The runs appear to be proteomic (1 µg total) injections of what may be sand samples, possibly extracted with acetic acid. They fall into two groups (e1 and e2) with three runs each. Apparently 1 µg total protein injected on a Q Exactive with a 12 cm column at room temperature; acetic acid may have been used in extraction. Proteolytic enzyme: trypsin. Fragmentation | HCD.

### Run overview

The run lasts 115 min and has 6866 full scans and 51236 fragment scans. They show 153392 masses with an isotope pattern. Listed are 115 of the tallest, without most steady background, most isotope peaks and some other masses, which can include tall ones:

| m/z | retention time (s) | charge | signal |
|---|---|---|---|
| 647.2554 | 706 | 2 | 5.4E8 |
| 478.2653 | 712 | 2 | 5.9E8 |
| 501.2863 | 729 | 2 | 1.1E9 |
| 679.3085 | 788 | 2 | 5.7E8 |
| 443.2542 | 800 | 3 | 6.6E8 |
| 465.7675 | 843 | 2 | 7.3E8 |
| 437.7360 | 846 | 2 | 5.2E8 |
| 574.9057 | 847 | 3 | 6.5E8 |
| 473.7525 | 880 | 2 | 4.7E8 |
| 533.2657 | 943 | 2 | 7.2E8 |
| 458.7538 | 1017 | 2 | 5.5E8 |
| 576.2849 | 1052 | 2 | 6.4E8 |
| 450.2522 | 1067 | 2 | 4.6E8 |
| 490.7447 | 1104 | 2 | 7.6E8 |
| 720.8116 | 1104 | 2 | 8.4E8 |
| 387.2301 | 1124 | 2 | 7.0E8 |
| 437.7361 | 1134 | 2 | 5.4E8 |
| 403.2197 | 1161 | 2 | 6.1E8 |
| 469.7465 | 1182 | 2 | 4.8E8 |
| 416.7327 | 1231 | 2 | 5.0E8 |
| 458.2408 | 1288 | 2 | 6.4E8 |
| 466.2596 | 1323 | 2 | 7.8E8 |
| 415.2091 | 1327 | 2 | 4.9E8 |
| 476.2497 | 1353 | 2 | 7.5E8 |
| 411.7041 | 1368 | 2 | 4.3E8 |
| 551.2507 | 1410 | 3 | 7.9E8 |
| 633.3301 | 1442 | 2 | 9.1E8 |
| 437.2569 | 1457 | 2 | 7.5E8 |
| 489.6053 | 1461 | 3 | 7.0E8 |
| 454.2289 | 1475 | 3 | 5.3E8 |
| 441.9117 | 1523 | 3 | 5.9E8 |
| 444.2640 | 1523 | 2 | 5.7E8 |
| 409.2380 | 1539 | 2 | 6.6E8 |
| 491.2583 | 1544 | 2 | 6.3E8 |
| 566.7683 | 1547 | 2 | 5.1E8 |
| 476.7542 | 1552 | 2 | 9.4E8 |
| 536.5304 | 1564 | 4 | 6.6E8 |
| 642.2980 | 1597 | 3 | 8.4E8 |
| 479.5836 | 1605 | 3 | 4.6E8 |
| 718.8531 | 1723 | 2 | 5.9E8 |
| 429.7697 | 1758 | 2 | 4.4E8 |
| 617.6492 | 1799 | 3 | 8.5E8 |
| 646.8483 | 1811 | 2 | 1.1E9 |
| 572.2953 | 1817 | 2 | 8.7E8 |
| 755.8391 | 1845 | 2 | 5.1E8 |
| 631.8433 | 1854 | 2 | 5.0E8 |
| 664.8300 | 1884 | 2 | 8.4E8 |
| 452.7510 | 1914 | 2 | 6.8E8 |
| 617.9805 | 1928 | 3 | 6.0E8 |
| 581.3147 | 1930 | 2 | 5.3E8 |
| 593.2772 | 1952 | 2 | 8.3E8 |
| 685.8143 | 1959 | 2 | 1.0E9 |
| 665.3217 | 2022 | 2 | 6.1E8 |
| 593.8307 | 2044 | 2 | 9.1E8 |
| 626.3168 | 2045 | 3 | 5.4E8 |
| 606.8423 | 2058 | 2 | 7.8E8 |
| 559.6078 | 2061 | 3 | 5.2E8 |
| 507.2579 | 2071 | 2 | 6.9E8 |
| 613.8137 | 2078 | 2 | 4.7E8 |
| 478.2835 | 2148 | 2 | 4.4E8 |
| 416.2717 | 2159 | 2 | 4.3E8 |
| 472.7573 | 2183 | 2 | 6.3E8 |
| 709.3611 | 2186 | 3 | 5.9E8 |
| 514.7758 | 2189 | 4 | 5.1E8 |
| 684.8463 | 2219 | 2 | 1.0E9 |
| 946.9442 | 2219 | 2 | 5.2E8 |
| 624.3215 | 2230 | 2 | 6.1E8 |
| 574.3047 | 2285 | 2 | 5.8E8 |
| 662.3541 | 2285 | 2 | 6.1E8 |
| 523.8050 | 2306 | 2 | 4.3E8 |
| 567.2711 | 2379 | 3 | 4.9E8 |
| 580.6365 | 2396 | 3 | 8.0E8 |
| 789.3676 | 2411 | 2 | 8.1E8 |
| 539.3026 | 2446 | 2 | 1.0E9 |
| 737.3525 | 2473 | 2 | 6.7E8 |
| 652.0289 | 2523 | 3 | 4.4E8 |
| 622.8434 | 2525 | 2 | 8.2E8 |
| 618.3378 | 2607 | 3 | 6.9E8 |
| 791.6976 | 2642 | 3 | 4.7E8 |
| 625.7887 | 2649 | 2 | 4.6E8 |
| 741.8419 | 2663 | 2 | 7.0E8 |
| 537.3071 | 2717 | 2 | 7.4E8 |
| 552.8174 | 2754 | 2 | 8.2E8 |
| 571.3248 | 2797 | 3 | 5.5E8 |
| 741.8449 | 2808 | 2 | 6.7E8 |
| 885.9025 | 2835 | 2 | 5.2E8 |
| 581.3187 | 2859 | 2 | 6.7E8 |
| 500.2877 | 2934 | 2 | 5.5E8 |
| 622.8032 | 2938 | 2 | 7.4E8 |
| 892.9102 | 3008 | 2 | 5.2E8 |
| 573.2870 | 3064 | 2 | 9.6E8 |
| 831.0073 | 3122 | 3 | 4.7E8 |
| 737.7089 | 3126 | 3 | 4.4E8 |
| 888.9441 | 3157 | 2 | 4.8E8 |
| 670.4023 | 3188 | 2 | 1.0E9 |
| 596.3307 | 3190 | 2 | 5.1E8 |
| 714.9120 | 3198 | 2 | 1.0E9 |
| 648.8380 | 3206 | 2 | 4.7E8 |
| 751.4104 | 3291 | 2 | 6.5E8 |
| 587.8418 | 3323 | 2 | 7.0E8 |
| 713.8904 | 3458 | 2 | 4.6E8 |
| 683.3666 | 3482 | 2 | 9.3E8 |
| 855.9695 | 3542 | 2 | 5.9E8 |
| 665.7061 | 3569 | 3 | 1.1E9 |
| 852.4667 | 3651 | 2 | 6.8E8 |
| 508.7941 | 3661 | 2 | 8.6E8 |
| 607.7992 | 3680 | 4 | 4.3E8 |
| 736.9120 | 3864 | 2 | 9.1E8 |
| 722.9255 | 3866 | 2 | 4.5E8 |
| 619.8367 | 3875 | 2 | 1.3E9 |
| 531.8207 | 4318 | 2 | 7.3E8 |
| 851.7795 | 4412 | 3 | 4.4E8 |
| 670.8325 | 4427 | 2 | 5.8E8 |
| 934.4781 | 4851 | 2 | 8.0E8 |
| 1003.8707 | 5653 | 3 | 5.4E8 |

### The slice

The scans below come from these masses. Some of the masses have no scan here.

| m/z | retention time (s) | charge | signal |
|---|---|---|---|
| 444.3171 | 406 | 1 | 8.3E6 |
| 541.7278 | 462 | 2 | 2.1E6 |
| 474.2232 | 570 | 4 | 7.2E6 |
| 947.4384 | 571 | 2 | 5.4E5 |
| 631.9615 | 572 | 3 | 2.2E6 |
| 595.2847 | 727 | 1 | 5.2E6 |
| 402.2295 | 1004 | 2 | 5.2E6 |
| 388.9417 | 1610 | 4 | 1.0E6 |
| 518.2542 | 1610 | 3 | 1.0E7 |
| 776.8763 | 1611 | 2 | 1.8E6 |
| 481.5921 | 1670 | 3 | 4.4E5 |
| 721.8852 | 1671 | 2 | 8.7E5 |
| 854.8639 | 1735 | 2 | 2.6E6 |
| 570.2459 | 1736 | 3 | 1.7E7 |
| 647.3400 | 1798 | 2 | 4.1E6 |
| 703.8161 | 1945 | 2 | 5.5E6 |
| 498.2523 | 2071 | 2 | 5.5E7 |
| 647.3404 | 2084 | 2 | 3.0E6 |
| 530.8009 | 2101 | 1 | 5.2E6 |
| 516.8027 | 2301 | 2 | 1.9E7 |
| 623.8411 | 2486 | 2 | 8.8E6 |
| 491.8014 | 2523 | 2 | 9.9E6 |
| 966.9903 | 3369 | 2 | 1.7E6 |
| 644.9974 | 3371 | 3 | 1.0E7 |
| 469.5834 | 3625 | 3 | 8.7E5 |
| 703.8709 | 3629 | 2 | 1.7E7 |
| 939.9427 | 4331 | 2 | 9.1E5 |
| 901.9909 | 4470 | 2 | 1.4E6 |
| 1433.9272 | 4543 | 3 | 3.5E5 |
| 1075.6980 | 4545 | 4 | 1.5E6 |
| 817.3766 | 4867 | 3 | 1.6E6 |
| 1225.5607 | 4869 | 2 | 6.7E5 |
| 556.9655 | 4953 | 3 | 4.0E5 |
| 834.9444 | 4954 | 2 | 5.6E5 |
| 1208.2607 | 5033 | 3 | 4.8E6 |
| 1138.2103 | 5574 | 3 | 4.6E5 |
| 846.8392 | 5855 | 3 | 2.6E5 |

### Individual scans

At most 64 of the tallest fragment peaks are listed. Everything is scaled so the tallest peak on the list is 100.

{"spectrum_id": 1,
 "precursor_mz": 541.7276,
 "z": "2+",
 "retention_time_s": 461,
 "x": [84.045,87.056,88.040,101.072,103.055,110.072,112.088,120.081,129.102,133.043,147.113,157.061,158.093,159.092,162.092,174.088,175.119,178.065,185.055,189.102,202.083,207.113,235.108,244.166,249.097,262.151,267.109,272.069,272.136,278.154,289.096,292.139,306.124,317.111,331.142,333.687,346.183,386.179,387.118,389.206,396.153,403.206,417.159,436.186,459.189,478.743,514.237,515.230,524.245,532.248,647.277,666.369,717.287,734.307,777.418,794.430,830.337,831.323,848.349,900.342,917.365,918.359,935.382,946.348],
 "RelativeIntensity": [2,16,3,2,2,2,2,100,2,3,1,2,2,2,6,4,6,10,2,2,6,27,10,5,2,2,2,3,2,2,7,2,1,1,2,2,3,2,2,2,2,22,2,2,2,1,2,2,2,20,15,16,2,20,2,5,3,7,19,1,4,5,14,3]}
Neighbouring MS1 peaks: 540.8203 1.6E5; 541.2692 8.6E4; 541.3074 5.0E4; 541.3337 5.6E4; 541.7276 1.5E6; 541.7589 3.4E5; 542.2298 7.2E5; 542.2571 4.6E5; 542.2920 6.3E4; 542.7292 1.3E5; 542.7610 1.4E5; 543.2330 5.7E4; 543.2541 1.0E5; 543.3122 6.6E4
Hits:
* FSNSDEGGNR	99%
Identified fragments:
| m/z | ion |
|---|---|
| 175.119 | y1 |
| 346.183 | y3 |
| 403.206 | y4 |
| 532.248 | y5 |
| 647.277 | y6 |
| 734.307 | y7 |
| 848.349 | y8 |
| 935.382 | y9 |
| 235.108 | b2 |
| 436.186 | b4 |
| 158.093 | y1-NH3 |
| 272.136 | y2-NH3 |
| 386.179 | y4-NH3 |
| 514.237 | y5-H2O |
| 717.287 | y7-NH3 |
| 830.337 | y8-H2O |
| 831.323 | y8-NH3 |
| 917.365 | y9-H2O |
| 918.359 | y9-NH3 |
| 459.189 | y9-H2O^2+ |
| 331.142 | b3-H2O |
| 207.113 | a2 |
| 174.088 | int. SN-CO |
| 202.083 | int. SN |
| 317.111 | int. NSD |
| 84.045 | immonium E-H2O |
| 87.056 | immonium N |
| 88.040 | immonium D |
| 112.088 | immonium R-NH3 |
| 120.081 | immonium F |

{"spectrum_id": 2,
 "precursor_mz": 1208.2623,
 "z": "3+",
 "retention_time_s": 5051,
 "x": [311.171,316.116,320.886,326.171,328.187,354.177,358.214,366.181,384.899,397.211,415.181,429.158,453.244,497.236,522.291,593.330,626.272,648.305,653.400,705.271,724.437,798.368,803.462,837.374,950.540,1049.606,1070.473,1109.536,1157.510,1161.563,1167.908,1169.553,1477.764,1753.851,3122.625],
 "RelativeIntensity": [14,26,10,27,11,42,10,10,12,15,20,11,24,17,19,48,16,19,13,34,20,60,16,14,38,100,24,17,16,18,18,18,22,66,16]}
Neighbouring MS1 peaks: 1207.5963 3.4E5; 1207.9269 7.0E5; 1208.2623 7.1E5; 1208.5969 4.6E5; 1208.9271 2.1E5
Hits: no confident match

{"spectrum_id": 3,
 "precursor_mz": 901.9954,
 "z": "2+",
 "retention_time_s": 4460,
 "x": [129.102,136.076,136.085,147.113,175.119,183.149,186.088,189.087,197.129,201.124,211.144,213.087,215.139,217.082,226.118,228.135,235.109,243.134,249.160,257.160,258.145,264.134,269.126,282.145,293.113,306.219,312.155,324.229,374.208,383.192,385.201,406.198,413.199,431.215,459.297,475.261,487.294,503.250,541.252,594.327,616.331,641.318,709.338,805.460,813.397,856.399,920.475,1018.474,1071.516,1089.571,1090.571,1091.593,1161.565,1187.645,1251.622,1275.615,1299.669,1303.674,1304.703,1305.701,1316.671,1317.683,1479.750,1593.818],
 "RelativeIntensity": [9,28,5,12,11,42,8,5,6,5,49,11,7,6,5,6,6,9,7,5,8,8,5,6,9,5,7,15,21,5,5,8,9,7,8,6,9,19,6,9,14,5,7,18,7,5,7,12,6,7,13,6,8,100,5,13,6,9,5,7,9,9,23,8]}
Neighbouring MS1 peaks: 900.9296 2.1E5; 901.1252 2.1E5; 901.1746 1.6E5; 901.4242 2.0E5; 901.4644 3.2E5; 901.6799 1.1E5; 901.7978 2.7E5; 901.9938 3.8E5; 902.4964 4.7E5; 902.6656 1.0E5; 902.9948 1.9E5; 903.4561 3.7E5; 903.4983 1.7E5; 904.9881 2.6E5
Hits:
* LPIYEPGLDEIVFAAR	90%
Identified fragments:
| m/z | ion |
|---|---|
| 175.119 | y1 |
| 805.460 | y7 |
| 920.475 | y8 |
| 1090.571 | y10 |
| 1187.645 | y11 |
| 594.327 | y11^2+ |
| 1316.671 | y12 |
| 1479.750 | y13 |
| 211.144 | b2 |
| 324.229 | b3 |
| 487.294 | b4 |
| 616.331 | b5 |
| 1299.669 | y12-NH3 |
| 306.219 | b3-H2O |
| 183.149 | a2 |
| 459.297 | a4 |
| 215.139 | int. EI-CO |
| 243.134 | int. EI |
| 293.113 | int. YE |
| 374.208 | int. PIY |
| 383.192 | int. PGLD |
| 406.198 | int. IYE |
| 503.250 | int. PIYE |
| 136.076 | immonium Y |
| 1317.683 | y12 M+1 |

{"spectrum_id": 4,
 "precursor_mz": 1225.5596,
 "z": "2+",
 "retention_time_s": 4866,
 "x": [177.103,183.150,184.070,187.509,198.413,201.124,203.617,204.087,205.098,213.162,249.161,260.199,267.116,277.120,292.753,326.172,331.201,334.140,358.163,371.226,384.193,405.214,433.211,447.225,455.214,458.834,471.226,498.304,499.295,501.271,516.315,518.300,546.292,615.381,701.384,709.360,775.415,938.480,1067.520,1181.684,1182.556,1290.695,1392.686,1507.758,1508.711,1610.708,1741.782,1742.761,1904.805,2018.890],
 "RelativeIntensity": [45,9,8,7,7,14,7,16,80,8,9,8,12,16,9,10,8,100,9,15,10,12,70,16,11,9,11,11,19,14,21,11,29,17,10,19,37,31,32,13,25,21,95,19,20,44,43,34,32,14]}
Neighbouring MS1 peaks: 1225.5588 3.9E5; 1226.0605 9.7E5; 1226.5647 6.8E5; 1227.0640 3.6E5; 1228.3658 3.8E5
Hits:
* FEVLYMC[Carbamidomethyl]DPIDEYC[Carbamidomethyl]VQQLK	99%
Identified fragments:
| m/z | ion |
|---|---|
| 260.199 | y2 |
| 516.315 | y4 |
| 615.381 | y5 |
| 775.415 | y6 |
| 938.480 | y7 |
| 1067.520 | y8 |
| 1182.556 | y9 |
| 1392.686 | y11 |
| 277.120 | b2 |
| 371.226 | y3-NH3 |
| 498.304 | y4-H2O |
| 499.295 | y4-NH3 |
| 326.172 | int. DPI |
| 358.163 | int. IDE |
| 455.214 | int. PIDE |

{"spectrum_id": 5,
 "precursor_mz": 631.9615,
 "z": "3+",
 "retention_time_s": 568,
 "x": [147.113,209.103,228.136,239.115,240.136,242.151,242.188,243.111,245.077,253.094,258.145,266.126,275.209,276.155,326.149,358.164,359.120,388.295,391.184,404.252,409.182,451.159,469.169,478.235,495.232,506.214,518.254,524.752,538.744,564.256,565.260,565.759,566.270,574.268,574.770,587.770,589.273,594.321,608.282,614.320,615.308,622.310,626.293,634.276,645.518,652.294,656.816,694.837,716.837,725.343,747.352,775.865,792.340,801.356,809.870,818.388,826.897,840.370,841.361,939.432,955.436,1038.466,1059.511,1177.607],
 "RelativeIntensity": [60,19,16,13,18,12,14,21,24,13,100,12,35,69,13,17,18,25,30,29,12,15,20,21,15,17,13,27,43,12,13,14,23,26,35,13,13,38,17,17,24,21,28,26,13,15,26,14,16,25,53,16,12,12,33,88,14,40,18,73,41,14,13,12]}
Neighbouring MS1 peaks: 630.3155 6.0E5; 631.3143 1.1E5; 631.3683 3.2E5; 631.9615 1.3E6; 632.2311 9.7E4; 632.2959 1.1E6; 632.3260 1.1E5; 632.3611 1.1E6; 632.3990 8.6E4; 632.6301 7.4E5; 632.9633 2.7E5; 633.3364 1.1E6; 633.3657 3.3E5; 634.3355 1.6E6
Hits:
* AGNTTHSGNVHAIQDDEK	99%
Identified fragments:
| m/z | ion |
|---|---|
| 147.113 | y1 |
| 276.155 | y2 |
| 391.184 | y3 |
| 506.214 | y4 |
| 634.276 | y5 |
| 747.352 | y6 |
| 818.388 | y7 |
| 955.436 | y8 |
| 478.235 | y8^2+ |
| 656.816 | y12^2+ |
| 725.343 | y13^2+ |
| 775.865 | y14^2+ |
| 589.273 | y16^3+ |
| 608.282 | y17^3+ |
| 243.111 | b3 |
| 840.370 | b9 |
| 939.432 | b10 |
| 538.744 | b11^2+ |
| 574.268 | b12^2+ |
| 694.837 | b14^2+ |
| 809.870 | b16^2+ |
| 258.145 | y2-H2O |
| 801.356 | y7-NH3 |
| 716.837 | y13-NH3^2+ |
| 326.149 | b4-H2O |
| 564.256 | b6-H2O |
| 565.260 | b12-H2O^2+ |
| 565.759 | b12-NH3^2+ |
| 626.293 | precursor-NH3^3+ |
| 209.103 | int. HA |
| 239.115 | int. TH |
| 242.151 | int. IQ |
| 245.077 | int. DE |
| 359.120 | int. QDD |
| 574.770 | b12^2+ M+1 |

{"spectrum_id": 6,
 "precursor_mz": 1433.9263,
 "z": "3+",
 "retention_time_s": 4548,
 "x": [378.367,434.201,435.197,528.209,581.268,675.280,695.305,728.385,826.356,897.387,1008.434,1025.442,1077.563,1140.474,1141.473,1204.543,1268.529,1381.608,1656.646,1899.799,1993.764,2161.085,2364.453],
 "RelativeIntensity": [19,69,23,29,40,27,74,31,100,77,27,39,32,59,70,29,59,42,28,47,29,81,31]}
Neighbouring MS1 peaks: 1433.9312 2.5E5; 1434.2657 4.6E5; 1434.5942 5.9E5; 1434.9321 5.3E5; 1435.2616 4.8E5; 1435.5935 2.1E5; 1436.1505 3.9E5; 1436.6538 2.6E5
Hits:
* EGVMEFMLNNHPLDC[Carbamidomethyl]PIC[Carbamidomethyl]DQGGEC[Carbamidomethyl]DLQDQAMNFGSDR	90%
Identified fragments:
| m/z | ion |
|---|---|
| 434.201 | y4 |
| 581.268 | y5 |
| 695.305 | y6 |
| 826.356 | y7 |
| 897.387 | y8 |
| 1025.442 | y9 |
| 1140.474 | y10 |
| 1268.529 | y11 |
| 1381.608 | y12 |
| 1656.646 | y14 |
| 1008.434 | y9-NH3 |
| 528.209 | b5-H2O |
| 675.280 | b6-H2O |
| 1141.473 | y10 M+1 |

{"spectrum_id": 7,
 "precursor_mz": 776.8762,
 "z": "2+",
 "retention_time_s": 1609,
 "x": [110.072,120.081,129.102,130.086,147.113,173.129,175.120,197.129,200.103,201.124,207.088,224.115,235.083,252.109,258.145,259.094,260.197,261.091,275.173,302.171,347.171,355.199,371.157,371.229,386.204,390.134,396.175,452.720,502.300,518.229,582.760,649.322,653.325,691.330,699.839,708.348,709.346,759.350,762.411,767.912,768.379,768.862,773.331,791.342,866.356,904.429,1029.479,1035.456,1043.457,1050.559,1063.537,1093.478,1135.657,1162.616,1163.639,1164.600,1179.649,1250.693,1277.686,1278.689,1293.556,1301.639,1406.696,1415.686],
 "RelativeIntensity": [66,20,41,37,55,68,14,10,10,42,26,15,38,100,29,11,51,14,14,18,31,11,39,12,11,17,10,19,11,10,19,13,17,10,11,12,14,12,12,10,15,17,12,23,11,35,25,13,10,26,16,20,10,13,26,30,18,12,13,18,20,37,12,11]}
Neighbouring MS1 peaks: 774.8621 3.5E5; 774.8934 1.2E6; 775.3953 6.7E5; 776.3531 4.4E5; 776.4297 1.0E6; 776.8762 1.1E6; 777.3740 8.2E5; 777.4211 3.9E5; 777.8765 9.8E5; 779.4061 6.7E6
Hits:
* HNHTDSVLMEEIK	99%
Identified fragments:
| m/z | ion |
|---|---|
| 147.113 | y1 |
| 260.197 | y2 |
| 649.322 | y5 |
| 762.411 | y6 |
| 1063.537 | y9 |
| 1301.639 | y11 |
| 1415.686 | y12 |
| 708.348 | y12^2+ |
| 252.109 | b2 |
| 791.342 | b7 |
| 396.175 | b7^2+ |
| 904.429 | b8 |
| 452.720 | b8^2+ |
| 1035.456 | b9 |
| 582.760 | b10^2+ |
| 1293.556 | b11 |
| 129.102 | y1-H2O |
| 130.086 | y1-NH3 |
| 371.229 | y3-H2O |
| 699.839 | y12-NH3^2+ |
| 235.083 | b2-NH3 |
| 371.157 | b3-H2O |
| 773.331 | b7-H2O |
| 224.115 | a2 |
| 259.094 | int. EE |
| 261.091 | int. ME |
| 390.134 | int. MEE |
| 110.072 | immonium H |

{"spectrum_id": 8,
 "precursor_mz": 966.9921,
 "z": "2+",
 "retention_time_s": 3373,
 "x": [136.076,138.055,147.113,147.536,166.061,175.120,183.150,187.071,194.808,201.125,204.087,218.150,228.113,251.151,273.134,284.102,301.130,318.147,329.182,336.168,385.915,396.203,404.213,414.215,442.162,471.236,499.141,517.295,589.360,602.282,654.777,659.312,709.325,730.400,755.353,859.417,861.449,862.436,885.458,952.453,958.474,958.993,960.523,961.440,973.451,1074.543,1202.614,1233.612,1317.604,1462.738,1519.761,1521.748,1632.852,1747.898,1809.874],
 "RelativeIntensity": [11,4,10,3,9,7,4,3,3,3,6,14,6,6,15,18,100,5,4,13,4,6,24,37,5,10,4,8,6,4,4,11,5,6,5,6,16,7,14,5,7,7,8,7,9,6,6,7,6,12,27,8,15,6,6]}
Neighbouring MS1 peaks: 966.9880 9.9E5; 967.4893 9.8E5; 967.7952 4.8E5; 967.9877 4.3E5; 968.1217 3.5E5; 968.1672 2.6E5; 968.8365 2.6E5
Hits:
* YHLGPYQNVMNVIGEAK	99%
Identified fragments:
| m/z | ion |
|---|---|
| 147.113 | y1 |
| 218.150 | y2 |
| 404.213 | y4 |
| 517.295 | y5 |
| 730.400 | y7 |
| 861.449 | y8 |
| 960.523 | y9 |
| 1202.614 | y11 |
| 1462.738 | y13 |
| 1519.761 | y14 |
| 1632.852 | y15 |
| 885.458 | y16^2+ |
| 301.130 | b2 |
| 414.215 | b3 |
| 471.236 | b4 |
| 859.417 | b7 |
| 973.451 | b8 |
| 602.282 | b10^2+ |
| 1317.604 | b11 |
| 659.312 | b11^2+ |
| 201.125 | y2-NH3 |
| 329.182 | y3-H2O |
| 396.203 | b3-H2O |
| 273.134 | a2 |
| 958.474 | precursor-NH3^2+ |
| 187.071 | int. GE |
| 251.151 | int. HL |
| 318.147 | int. GPY |
| 136.076 | immonium Y |

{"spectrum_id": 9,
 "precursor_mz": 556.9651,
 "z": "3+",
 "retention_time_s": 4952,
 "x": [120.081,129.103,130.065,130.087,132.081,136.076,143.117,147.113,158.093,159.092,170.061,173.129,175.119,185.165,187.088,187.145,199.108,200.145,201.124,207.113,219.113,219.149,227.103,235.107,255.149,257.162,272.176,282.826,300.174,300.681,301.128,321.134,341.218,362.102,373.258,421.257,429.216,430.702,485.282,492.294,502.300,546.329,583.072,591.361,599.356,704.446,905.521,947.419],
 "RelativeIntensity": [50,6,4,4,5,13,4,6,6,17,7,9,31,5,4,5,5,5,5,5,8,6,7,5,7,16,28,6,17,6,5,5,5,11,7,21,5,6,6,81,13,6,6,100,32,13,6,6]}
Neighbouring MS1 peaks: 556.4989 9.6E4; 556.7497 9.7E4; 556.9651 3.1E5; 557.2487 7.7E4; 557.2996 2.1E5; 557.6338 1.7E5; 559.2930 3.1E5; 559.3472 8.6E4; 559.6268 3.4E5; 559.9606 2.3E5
Hits:
* WIESFTNSLVAFVR	99%
Identified fragments:
| m/z | ion |
|---|---|
| 175.119 | y1 |
| 421.257 | y3 |
| 492.294 | y4 |
| 591.361 | y5 |
| 704.446 | y6 |
| 905.521 | y8 |
| 300.174 | b2 |
| 429.216 | b3 |
| 158.093 | y1-NH3 |
| 257.162 | y2-NH3 |
| 947.419 | b8-H2O |
| 272.176 | a2 |
| 173.129 | int. SL-CO |
| 201.124 | int. SL |
| 207.113 | int. SF-CO |
| 219.113 | int. AF |
| 235.107 | int. SF |
| 120.081 | immonium F |
| 159.092 | immonium W |

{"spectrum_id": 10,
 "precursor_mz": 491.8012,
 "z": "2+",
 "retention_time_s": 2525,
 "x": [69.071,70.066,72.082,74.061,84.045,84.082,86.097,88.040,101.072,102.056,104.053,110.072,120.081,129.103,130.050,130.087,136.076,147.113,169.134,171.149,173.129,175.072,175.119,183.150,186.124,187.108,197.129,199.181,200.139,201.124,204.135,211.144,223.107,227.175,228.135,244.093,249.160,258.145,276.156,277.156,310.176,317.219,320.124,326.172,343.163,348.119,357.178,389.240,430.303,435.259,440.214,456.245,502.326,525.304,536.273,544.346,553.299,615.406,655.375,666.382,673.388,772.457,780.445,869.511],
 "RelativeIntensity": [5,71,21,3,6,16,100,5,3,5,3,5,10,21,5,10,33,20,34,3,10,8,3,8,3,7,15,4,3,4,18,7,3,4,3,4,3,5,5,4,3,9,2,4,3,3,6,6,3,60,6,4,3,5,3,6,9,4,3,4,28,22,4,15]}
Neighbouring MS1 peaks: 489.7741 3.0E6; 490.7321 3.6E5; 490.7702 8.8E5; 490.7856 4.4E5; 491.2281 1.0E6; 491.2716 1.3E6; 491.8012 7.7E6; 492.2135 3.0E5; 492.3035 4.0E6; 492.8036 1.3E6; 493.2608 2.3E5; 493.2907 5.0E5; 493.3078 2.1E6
Hits:
* IPVENLLGK	99%
Identified fragments:
| m/z | ion |
|---|---|
| 147.113 | y1 |
| 204.135 | y2 |
| 317.219 | y3 |
| 430.303 | y4 |
| 544.346 | y5 |
| 673.388 | y6 |
| 772.457 | y7 |
| 869.511 | y8 |
| 435.259 | y8^2+ |
| 211.144 | b2 |
| 553.299 | b5 |
| 666.382 | b6 |
| 129.103 | y1-H2O |
| 130.087 | y1-NH3 |
| 186.124 | y2-H2O |
| 187.108 | y2-NH3 |
| 655.375 | y6-H2O |
| 536.273 | b5-NH3 |
| 183.150 | a2 |
| 525.304 | a5 |
| 169.134 | int. PV-CO |
| 197.129 | int. PV |
| 199.181 | int. LL-CO |
| 200.139 | int. NL-CO |
| 227.175 | int. LL |
| 228.135 | int. NL |
| 244.093 | int. EN |
| 326.172 | int. PVE |
| 343.163 | int. VEN |
| 357.178 | int. ENL |
| 440.214 | int. PVEN |
| 456.245 | int. VENL |
| 70.066 | immonium P |
| 72.082 | immonium V |
| 84.045 | immonium E-H2O |
| 84.082 | immonium K-NH3 |
| 86.097 | immonium L/I |
| 102.056 | immonium E |

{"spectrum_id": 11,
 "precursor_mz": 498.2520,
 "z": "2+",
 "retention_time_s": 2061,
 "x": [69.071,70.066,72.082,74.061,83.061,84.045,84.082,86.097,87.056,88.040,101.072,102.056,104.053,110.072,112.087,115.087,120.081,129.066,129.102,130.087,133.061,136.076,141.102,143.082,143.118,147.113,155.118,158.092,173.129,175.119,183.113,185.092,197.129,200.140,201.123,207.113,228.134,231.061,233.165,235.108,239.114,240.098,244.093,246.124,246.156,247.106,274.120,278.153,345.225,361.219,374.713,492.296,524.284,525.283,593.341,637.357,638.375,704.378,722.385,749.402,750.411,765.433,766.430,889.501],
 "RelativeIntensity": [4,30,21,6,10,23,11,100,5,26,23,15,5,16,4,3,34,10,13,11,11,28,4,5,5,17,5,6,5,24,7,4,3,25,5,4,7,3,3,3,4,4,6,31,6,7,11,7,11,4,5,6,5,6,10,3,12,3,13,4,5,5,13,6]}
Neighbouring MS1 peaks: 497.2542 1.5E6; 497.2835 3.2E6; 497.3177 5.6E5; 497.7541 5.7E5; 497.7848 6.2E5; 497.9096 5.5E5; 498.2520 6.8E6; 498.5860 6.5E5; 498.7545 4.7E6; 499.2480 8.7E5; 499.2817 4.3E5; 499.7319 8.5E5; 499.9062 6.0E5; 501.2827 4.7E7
Hits: none found

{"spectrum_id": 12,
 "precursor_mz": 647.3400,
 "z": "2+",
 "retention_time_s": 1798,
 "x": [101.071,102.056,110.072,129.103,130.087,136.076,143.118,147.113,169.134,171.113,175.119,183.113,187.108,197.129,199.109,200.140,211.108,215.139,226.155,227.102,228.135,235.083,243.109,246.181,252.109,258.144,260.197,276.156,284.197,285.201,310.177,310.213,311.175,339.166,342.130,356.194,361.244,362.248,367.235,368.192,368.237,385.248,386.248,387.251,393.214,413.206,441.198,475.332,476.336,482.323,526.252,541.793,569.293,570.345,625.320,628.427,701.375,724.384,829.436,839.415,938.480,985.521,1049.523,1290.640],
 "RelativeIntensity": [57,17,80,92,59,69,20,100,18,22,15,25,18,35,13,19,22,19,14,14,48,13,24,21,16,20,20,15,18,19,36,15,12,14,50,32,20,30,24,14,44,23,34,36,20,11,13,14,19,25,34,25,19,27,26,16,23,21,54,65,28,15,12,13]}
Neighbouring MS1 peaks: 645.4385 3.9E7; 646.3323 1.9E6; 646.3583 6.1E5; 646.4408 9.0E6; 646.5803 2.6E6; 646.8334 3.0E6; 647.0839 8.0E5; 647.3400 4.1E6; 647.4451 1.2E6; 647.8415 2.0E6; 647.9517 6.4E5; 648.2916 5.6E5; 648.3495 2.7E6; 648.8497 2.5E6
Hits:
* LNQVN[Deamidated]VVSEYK	99%
Identified fragments:
| m/z | ion |
|---|---|
| 147.113 | y1 |
| 310.177 | y2 |
| 526.252 | y4 |
| 625.320 | y5 |
| 724.384 | y6 |
| 839.415 | y7 |
| 938.480 | y8 |
| 228.135 | b2 |
| 356.194 | b3 |
| 129.103 | y1-H2O |
| 130.087 | y1-NH3 |
| 1049.523 | y9-NH3 |
| 211.108 | b2-NH3 |
| 339.166 | b3-NH3 |
| 200.140 | a2 |
| 101.071 | immonium Q |
| 102.056 | immonium E |
| 136.076 | immonium Y |

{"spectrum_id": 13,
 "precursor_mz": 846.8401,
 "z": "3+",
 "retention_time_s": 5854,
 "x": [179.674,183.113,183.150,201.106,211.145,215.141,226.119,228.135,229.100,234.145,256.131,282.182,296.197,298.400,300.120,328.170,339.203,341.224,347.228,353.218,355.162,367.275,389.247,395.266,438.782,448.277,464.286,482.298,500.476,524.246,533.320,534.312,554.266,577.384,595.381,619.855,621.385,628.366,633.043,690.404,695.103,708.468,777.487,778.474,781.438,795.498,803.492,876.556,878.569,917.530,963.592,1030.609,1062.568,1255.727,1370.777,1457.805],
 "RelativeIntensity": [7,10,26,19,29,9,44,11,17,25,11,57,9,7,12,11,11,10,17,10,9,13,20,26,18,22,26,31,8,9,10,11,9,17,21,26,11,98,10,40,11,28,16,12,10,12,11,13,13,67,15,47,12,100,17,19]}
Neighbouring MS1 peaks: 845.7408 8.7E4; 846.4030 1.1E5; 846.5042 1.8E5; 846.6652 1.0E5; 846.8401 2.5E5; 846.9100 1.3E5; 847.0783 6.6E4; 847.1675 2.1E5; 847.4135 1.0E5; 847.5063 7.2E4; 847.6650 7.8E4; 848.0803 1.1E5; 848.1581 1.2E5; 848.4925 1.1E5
Hits: no peptide assigned

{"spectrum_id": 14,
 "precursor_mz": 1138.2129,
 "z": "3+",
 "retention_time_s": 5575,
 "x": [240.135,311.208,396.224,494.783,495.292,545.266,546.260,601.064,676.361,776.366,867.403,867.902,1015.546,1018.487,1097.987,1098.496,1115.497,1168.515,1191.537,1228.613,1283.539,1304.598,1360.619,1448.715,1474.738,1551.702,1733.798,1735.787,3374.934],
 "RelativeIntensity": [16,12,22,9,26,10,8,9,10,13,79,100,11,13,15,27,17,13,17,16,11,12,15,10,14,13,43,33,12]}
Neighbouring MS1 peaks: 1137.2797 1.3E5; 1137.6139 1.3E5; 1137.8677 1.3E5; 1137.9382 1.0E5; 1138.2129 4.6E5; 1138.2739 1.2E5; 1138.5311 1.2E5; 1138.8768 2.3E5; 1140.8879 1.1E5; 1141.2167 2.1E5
Hits:
* TLYANIQNLWC[Carbamidomethyl]GAQNLGEHIDVEYGEFTR at M+1	60%
* something unlisted	40%
Identified fragments:
| m/z | ion |
|---|---|
| 1115.497 | y9 |
| 1551.702 | y13 |
| 776.366 | y13^2+ |
| 1097.987 | y19^2+ |
| 1304.598 | y22^2+ |
| 676.361 | b6 |
| 545.266 | b5-H2O |
| 546.260 | b5-NH3 |
| 1360.619 | b11-NH3 |
| 1098.496 | y19^2+ M+1 |

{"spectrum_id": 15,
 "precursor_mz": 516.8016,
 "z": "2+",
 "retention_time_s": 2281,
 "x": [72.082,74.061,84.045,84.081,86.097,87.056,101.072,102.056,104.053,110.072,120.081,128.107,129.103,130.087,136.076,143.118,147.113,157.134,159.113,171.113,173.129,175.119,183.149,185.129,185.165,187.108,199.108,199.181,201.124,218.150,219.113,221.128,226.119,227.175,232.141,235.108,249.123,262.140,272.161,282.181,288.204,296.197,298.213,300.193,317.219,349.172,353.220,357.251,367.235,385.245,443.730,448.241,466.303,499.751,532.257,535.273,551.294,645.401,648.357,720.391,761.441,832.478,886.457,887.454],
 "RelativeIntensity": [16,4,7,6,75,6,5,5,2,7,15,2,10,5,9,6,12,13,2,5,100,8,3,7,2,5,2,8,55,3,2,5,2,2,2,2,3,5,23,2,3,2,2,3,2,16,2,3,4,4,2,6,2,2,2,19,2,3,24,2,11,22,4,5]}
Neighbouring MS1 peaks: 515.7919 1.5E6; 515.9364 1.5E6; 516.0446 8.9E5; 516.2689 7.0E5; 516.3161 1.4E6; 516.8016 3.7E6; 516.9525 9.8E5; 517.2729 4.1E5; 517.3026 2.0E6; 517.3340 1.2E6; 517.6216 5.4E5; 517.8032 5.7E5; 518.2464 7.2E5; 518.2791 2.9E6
Hits:
* SLAIISVSDK	99%
Identified fragments:
| m/z | ion |
|---|---|
| 147.113 | y1 |
| 262.140 | y2 |
| 349.172 | y3 |
| 448.241 | y4 |
| 535.273 | y5 |
| 648.357 | y6 |
| 761.441 | y7 |
| 832.478 | y8 |
| 201.124 | b2 |
| 272.161 | b3 |
| 385.245 | b4 |
| 129.103 | y1-H2O |
| 130.087 | y1-NH3 |
| 367.235 | b4-H2O |
| 173.129 | a2 |
| 357.251 | a4 |
| 157.134 | int. LA-CO |
| 159.113 | int. SV-CO |
| 185.129 | int. LA |
| 187.108 | int. SV |
| 199.181 | int. II-CO |
| 227.175 | int. II |
| 282.181 | int. ISV-H2O |
| 298.213 | int. LAI |
| 300.193 | int. ISV |
| 72.082 | immonium V |
| 84.081 | immonium K-NH3 |
| 86.097 | immonium L/I |

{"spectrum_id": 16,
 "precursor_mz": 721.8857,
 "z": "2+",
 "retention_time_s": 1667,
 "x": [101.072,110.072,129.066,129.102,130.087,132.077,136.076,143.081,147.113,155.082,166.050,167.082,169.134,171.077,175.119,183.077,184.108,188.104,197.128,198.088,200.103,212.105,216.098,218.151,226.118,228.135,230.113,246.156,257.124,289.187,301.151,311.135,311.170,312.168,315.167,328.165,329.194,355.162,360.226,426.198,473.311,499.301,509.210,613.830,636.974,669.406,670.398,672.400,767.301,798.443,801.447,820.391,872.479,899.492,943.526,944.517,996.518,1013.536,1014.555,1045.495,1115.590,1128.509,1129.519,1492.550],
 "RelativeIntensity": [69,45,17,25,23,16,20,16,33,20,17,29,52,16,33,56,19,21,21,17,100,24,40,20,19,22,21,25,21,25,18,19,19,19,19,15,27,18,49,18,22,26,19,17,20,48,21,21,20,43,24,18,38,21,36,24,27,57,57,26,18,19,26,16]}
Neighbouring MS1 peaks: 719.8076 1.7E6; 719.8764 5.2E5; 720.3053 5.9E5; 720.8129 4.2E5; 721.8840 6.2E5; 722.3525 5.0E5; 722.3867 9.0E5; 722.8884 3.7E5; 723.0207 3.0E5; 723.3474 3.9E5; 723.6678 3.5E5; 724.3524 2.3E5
Hits:
* AQQTAAAEQAIAAAK	99%
Identified fragments:
| m/z | ion |
|---|---|
| 147.113 | y1 |
| 218.151 | y2 |
| 289.187 | y3 |
| 360.226 | y4 |
| 473.311 | y5 |
| 672.400 | y7 |
| 801.447 | y8 |
| 872.479 | y9 |
| 943.526 | y10 |
| 1014.555 | y11 |
| 1115.590 | y12 |
| 200.103 | b2 |
| 328.165 | b3 |
| 129.102 | y1-H2O |
| 130.087 | y1-NH3 |
| 613.830 | y13-NH3^2+ |
| 183.077 | b2-NH3 |
| 311.135 | b3-NH3 |
| 301.151 | int. QTA |
| 315.167 | int. TAAA |
| 101.072 | immonium Q |

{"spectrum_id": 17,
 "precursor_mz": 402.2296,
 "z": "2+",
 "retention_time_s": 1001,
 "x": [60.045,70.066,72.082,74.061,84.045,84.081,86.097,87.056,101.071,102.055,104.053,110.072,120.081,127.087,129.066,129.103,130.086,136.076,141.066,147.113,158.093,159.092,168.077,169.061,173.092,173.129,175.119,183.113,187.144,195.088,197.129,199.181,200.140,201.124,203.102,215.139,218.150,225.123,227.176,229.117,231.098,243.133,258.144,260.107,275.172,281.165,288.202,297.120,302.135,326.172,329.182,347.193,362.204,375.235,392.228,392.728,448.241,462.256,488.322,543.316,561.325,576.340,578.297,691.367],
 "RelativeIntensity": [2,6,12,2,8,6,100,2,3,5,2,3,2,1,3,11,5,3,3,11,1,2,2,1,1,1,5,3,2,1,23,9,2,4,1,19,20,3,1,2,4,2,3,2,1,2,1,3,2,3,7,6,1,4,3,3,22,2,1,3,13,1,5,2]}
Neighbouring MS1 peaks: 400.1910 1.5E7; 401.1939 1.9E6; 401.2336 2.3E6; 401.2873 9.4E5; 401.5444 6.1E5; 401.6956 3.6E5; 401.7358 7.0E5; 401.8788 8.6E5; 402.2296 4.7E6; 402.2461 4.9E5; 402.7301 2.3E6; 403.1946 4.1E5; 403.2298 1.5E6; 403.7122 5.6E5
Hits:
* ELLTEAK	98%
Identified fragments:
| m/z | ion |
|---|---|
| 147.113 | y1 |
| 218.150 | y2 |
| 347.193 | y3 |
| 448.241 | y4 |
| 561.325 | y5 |
| 281.165 | y5^2+ |
| 243.133 | b2 |
| 129.103 | y1-H2O |
| 130.086 | y1-NH3 |
| 200.140 | y2-H2O |
| 201.124 | y2-NH3 |
| 329.182 | y3-H2O |
| 543.316 | y5-H2O |
| 225.123 | b2-H2O |
| 102.055 | a1 |
| 215.139 | a2 |
| 199.181 | int. LL-CO |
| 203.102 | int. TE-CO |
| 227.176 | int. LL |
| 231.098 | int. TE |
| 302.135 | int. TEA |
| 74.061 | immonium T |
| 84.045 | immonium E-H2O |
| 84.081 | immonium K-NH3 |
| 86.097 | immonium L/I |

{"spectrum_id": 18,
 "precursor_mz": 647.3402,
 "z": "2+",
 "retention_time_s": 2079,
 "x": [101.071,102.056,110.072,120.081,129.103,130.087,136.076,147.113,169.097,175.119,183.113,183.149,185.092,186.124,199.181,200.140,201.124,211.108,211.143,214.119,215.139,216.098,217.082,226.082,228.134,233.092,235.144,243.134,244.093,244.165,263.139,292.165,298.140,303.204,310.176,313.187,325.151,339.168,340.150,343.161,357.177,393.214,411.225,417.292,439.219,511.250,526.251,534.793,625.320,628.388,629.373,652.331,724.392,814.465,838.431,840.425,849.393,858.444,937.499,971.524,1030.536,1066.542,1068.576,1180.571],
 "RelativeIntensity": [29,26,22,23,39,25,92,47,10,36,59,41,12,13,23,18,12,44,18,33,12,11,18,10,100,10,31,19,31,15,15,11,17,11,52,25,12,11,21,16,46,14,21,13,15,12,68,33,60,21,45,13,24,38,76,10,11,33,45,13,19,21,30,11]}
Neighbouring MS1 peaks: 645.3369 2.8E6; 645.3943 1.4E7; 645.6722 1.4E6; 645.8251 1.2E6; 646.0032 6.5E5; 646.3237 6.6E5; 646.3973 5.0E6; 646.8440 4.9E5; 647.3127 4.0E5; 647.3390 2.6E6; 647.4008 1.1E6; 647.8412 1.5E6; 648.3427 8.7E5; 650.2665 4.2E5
Same precursor as scan 12, but 5 min later. A modification may sit on another residue here, which would move the fragments between the two sites. Shared peaks include scan 12's b2, y1, y2, y4, y5 and y6.
Hits:
* LNQ[Deamidated]VNVVSEYK	99%
Identified fragments:
| m/z | ion |
|---|---|
| 147.113 | y1 |
| 310.176 | y2 |
| 439.219 | y3 |
| 526.251 | y4 |
| 625.320 | y5 |
| 724.392 | y6 |
| 838.431 | y7 |
| 937.499 | y8 |
| 1066.542 | y9 |
| 228.134 | b2 |
| 357.177 | b3 |
| 129.103 | y1-H2O |
| 130.087 | y1-NH3 |
| 292.165 | y2-H2O |
| 211.108 | b2-NH3 |
| 339.168 | b3-H2O |
| 340.150 | b3-NH3 |
| 652.331 | b6-NH3 |
| 200.140 | a2 |
| 186.124 | int. VN-CO |
| 214.119 | int. VN |
| 216.098 | int. NQ[Deamidated]-CO |
| 217.082 | int. SE |
| 244.093 | int. NQ[Deamidated] |
| 313.187 | int. VNV |
| 343.161 | int. NQ[Deamidated]V |
| 102.056 | immonium E |
| 136.076 | immonium Y |

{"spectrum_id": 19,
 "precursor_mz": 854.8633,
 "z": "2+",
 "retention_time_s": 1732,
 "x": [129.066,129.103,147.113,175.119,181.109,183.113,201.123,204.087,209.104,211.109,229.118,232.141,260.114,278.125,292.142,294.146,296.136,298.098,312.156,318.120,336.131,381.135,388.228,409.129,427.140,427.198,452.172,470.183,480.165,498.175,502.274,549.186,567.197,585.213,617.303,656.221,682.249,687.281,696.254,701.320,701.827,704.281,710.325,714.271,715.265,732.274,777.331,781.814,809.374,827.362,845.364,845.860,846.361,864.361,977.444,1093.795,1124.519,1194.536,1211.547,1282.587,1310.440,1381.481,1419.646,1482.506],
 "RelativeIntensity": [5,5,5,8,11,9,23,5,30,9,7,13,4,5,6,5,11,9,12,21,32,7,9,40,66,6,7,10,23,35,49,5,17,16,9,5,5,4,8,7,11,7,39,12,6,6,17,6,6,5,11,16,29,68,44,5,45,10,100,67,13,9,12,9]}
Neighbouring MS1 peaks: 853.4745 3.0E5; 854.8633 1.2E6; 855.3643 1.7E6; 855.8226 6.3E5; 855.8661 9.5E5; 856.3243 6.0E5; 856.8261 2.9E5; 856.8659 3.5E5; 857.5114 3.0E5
Hits:
* EC[Carbamidomethyl]HASFLSC[Carbamidomethyl]DNGVGR	99%
Identified fragments:
| m/z | ion |
|---|---|
| 175.119 | y1 |
| 232.141 | y2 |
| 388.228 | y4 |
| 502.274 | y5 |
| 617.303 | y6 |
| 777.331 | y7 |
| 864.361 | y8 |
| 977.444 | y9 |
| 1124.519 | y10 |
| 1211.547 | y11 |
| 1282.587 | y12 |
| 1419.646 | y13 |
| 710.325 | y13^2+ |
| 427.140 | b3 |
| 498.175 | b4 |
| 585.213 | b5 |
| 732.274 | b6 |
| 845.364 | b7 |
| 1194.536 | y11-NH3 |
| 701.320 | y13-H2O^2+ |
| 409.129 | b3-H2O |
| 480.165 | b4-H2O |
| 567.197 | b5-H2O |
| 714.271 | b6-H2O |
| 827.362 | b7-H2O |
| 470.183 | a4 |
| 704.281 | a6 |
| 845.860 | precursor-H2O^2+ |
| 846.361 | precursor-NH3^2+ |
| 181.109 | int. HA-CO |
| 183.113 | int. LS-H2O |
| 201.123 | int. LS |
| 209.104 | int. HA |
| 278.125 | int. HAS-H2O |
| 296.136 | int. HAS |
| 298.098 | int. C[Carbamidomethyl]H |
| 701.827 | y13-H2O^2+ M+1 |

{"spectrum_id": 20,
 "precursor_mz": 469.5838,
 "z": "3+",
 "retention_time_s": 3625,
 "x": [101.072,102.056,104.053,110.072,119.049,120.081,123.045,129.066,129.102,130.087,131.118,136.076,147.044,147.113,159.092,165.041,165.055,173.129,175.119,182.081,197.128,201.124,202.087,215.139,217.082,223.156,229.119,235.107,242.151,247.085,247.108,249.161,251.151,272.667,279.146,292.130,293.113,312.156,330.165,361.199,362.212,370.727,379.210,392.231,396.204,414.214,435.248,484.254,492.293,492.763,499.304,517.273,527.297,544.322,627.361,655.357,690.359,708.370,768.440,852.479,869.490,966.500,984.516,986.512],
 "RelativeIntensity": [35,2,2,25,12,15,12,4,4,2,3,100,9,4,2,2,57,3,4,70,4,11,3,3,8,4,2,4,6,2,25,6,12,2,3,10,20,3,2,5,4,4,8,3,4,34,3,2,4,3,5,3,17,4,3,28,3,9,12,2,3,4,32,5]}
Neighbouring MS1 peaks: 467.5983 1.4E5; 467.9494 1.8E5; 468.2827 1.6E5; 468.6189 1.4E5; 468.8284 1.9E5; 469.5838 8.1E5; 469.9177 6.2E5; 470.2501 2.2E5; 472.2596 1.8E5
Hits:
* YIHLQLTDIQY	99%
Identified fragments:
| m/z | ion |
|---|---|
| 182.081 | y1 |
| 414.214 | b3 |
| 527.297 | b4 |
| 655.357 | b5 |
| 768.440 | b6 |
| 869.490 | b7 |
| 435.248 | b7^2+ |
| 984.516 | b8 |
| 492.763 | b8^2+ |
| 292.130 | y2-H2O |
| 293.113 | y2-NH3 |
| 396.204 | b3-H2O |
| 966.500 | b8-H2O |
| 249.161 | a2 |
| 499.304 | a4 |
| 627.361 | a5 |
| 197.128 | int. LT-H2O |
| 201.124 | int. DI-CO |
| 215.139 | int. LT |
| 217.082 | int. TD |
| 223.156 | int. IH-CO |
| 229.119 | int. DI |
| 242.151 | int. LQ |
| 251.151 | int. IH |
| 312.156 | int. LTD-H2O |
| 330.165 | int. LTD |
| 379.210 | int. HLQ |
| 492.293 | int. IHLQ |
| 101.072 | immonium Q |
| 110.072 | immonium H |
| 136.076 | immonium Y |

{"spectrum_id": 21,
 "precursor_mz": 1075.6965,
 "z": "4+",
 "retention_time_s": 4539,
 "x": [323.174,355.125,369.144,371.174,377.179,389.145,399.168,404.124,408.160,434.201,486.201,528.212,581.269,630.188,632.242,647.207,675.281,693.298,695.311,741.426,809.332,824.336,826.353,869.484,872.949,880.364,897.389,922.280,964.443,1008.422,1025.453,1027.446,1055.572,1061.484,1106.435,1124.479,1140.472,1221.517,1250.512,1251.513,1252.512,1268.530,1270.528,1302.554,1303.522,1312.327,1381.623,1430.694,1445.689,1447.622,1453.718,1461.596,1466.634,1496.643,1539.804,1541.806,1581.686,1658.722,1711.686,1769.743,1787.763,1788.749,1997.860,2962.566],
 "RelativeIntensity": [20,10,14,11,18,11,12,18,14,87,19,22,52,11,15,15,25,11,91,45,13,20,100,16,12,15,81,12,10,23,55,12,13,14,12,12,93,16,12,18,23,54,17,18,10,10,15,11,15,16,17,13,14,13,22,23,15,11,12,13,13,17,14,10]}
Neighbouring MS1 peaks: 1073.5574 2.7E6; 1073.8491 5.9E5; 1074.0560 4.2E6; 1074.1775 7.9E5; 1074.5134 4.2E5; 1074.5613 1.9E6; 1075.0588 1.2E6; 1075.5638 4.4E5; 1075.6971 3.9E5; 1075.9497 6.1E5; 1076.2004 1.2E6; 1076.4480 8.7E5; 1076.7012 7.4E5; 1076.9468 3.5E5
Same neutral mass as scan 6, in a different charge state and at about the same time. Shared peaks include scan 6's y5, y6, y7, y8, y9, y10, y11 and y12.
Hits:
* EGVMEFMLNNHPLDC[Carbamidomethyl]PIC[Carbamidomethyl]DQGGEC[Carbamidomethyl]DLQDQAMNFGSDR	90%
Identified fragments:
| m/z | ion |
|---|---|
| 377.179 | y3 |
| 434.201 | y4 |
| 581.269 | y5 |
| 695.311 | y6 |
| 826.353 | y7 |
| 897.389 | y8 |
| 1025.453 | y9 |
| 1140.472 | y10 |
| 1268.530 | y11 |
| 1381.623 | y12 |
| 1496.643 | y13 |
| 693.298 | b6 |
| 824.336 | b7 |
| 1302.554 | b11 |
| 1787.763 | b15 |
| 809.332 | y7-NH3 |
| 880.364 | y8-NH3 |
| 1008.422 | y9-NH3 |
| 1250.512 | y11-H2O |
| 1251.513 | y11-NH3 |
| 399.168 | b4-H2O |
| 528.212 | b5-H2O |
| 675.281 | b6-H2O |
| 1769.743 | b15-H2O |
| 371.174 | int. C[Carbamidomethyl]PI |
| 404.124 | int. C[Carbamidomethyl]DQ |
| 408.160 | int. MEF |
| 486.201 | int. PLDC[Carbamidomethyl] |
| 1252.512 | y11-NH3 M+1 |

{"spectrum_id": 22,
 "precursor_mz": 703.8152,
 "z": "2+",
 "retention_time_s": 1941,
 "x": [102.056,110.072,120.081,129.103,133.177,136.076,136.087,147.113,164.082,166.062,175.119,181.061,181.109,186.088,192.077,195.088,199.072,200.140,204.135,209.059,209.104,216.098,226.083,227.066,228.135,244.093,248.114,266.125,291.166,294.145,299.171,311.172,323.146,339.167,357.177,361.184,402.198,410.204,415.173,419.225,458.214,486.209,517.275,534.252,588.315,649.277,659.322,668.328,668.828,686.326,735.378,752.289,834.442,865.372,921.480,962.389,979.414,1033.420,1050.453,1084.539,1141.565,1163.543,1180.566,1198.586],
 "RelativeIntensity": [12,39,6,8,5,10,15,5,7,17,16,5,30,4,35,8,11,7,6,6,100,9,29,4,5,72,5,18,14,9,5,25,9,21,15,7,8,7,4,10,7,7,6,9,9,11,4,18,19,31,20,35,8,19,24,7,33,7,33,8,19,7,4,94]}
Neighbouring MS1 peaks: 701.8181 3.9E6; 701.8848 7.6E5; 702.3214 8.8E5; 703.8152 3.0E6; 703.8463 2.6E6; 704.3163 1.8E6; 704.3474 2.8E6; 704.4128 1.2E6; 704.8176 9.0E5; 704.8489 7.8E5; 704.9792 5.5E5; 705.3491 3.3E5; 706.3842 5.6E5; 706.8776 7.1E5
Hits:
* ENIANLCDDQSGK	99%
Identified fragments:
| m/z | ion |
|---|---|
| 147.113 | y1 |
| 204.135 | y2 |
| 291.166 | y3 |
| 419.225 | y4 |
| 534.252 | y5 |
| 649.277 | y6 |
| 752.289 | y7 |
| 865.372 | y8 |
| 979.414 | y9 |
| 1050.453 | y10 |
| 1163.543 | y11 |
| 244.093 | b2 |
| 357.177 | b3 |
| 129.103 | y1-H2O |
| 402.198 | y4-NH3 |
| 962.389 | y9-NH3 |
| 1033.420 | y10-NH3 |
| 226.083 | b2-H2O |
| 227.066 | b2-NH3 |
| 339.167 | b3-H2O |
| 410.204 | b4-H2O |
| 102.056 | a1 |
| 216.098 | a2 |
| 299.171 | int. NIA |

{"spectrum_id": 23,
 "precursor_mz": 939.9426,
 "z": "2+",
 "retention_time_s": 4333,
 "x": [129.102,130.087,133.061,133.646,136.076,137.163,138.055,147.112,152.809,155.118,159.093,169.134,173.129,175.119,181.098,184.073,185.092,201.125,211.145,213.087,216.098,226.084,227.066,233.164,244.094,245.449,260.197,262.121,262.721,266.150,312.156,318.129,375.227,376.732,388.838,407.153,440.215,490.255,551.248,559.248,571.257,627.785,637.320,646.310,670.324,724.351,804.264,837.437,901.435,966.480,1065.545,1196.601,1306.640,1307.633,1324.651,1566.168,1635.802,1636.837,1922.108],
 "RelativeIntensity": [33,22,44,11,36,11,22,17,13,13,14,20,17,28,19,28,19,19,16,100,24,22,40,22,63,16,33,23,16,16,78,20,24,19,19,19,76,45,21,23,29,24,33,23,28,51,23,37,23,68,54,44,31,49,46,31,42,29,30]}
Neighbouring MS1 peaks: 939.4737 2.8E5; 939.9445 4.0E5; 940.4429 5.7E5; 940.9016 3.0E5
Hits:
* DQPDVQMVELSFDDLK	99%
Identified fragments:
| m/z | ion |
|---|---|
| 147.112 | y1 |
| 260.197 | y2 |
| 375.227 | y3 |
| 490.255 | y4 |
| 637.320 | y5 |
| 724.351 | y6 |
| 837.437 | y7 |
| 966.480 | y8 |
| 1065.545 | y9 |
| 1196.601 | y10 |
| 1324.651 | y11 |
| 1635.802 | y14 |
| 244.094 | b2 |
| 129.102 | y1-H2O |
| 130.087 | y1-NH3 |
| 1306.640 | y11-H2O |
| 1307.633 | y11-NH3 |
| 226.084 | b2-H2O |
| 227.066 | b2-NH3 |
| 216.098 | a2 |
| 173.129 | int. LS-CO |
| 185.092 | int. PD-CO |
| 201.125 | int. LS |
| 213.087 | int. PD |
| 312.156 | int. PDV |
| 440.215 | int. QPDV |
| 571.257 | int. PDVQM |
| 670.324 | int. PDVQMV |

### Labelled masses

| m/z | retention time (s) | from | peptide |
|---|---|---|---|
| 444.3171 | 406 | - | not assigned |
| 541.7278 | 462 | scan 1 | FSNSDEGGNR |
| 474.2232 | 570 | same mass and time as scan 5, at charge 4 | AGNTTHSGNVHAIQDDEK |
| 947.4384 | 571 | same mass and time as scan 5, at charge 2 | AGNTTHSGNVHAIQDDEK |
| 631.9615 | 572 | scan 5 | AGNTTHSGNVHAIQDDEK |
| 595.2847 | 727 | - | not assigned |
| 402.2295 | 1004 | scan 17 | ELLTEAK |
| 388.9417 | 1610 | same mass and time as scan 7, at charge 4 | HNHTDSVLMEEIK |
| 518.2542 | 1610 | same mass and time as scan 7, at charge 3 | HNHTDSVLMEEIK |
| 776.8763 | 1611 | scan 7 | HNHTDSVLMEEIK |
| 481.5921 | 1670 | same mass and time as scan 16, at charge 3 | AQQTAAAEQAIAAAK |
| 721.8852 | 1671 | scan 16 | AQQTAAAEQAIAAAK |
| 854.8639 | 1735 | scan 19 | EC[Carbamidomethyl]HASFLSC[Carbamidomethyl]DNGVGR |
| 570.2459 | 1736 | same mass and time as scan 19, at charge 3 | EC[Carbamidomethyl]HASFLSC[Carbamidomethyl]DNGVGR |
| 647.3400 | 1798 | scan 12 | LNQVN[Deamidated]VVSEYK |
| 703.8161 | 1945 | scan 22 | ENIANLCDDQSGK |
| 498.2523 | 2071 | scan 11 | not assigned |
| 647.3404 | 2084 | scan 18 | LNQ[Deamidated]VNVVSEYK |
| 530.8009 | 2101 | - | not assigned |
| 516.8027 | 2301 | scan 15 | SLAIISVSDK |
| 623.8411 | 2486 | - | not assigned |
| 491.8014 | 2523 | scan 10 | IPVENLLGK |
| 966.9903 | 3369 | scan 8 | YHLGPYQNVMNVIGEAK |
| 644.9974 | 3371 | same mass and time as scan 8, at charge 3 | YHLGPYQNVMNVIGEAK |
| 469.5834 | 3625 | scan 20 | YIHLQLTDIQY |
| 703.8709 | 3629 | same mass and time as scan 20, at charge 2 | YIHLQLTDIQY |
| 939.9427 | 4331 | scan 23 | DQPDVQMVELSFDDLK |
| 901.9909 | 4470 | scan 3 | LPIYEPGLDEIVFAAR |
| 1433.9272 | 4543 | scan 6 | EGVMEFMLNNHPLDC[Carbamidomethyl]PIC[Carbamidomethyl]DQGGEC[Carbamidomethyl]DLQDQAMNFGSDR |
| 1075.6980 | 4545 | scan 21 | EGVMEFMLNNHPLDC[Carbamidomethyl]PIC[Carbamidomethyl]DQGGEC[Carbamidomethyl]DLQDQAMNFGSDR |
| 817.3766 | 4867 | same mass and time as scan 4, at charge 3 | FEVLYMC[Carbamidomethyl]DPIDEYC[Carbamidomethyl]VQQLK |
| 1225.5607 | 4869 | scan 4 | FEVLYMC[Carbamidomethyl]DPIDEYC[Carbamidomethyl]VQQLK |
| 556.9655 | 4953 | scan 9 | WIESFTNSLVAFVR |
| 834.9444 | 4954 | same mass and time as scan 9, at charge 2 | WIESFTNSLVAFVR |
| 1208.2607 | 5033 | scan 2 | not assigned |
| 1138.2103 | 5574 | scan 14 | TLYANIQNLWC[Carbamidomethyl]GAQNLGEHIDVEYGEFTR at M+1 (uncertain) |
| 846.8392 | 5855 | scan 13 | not assigned |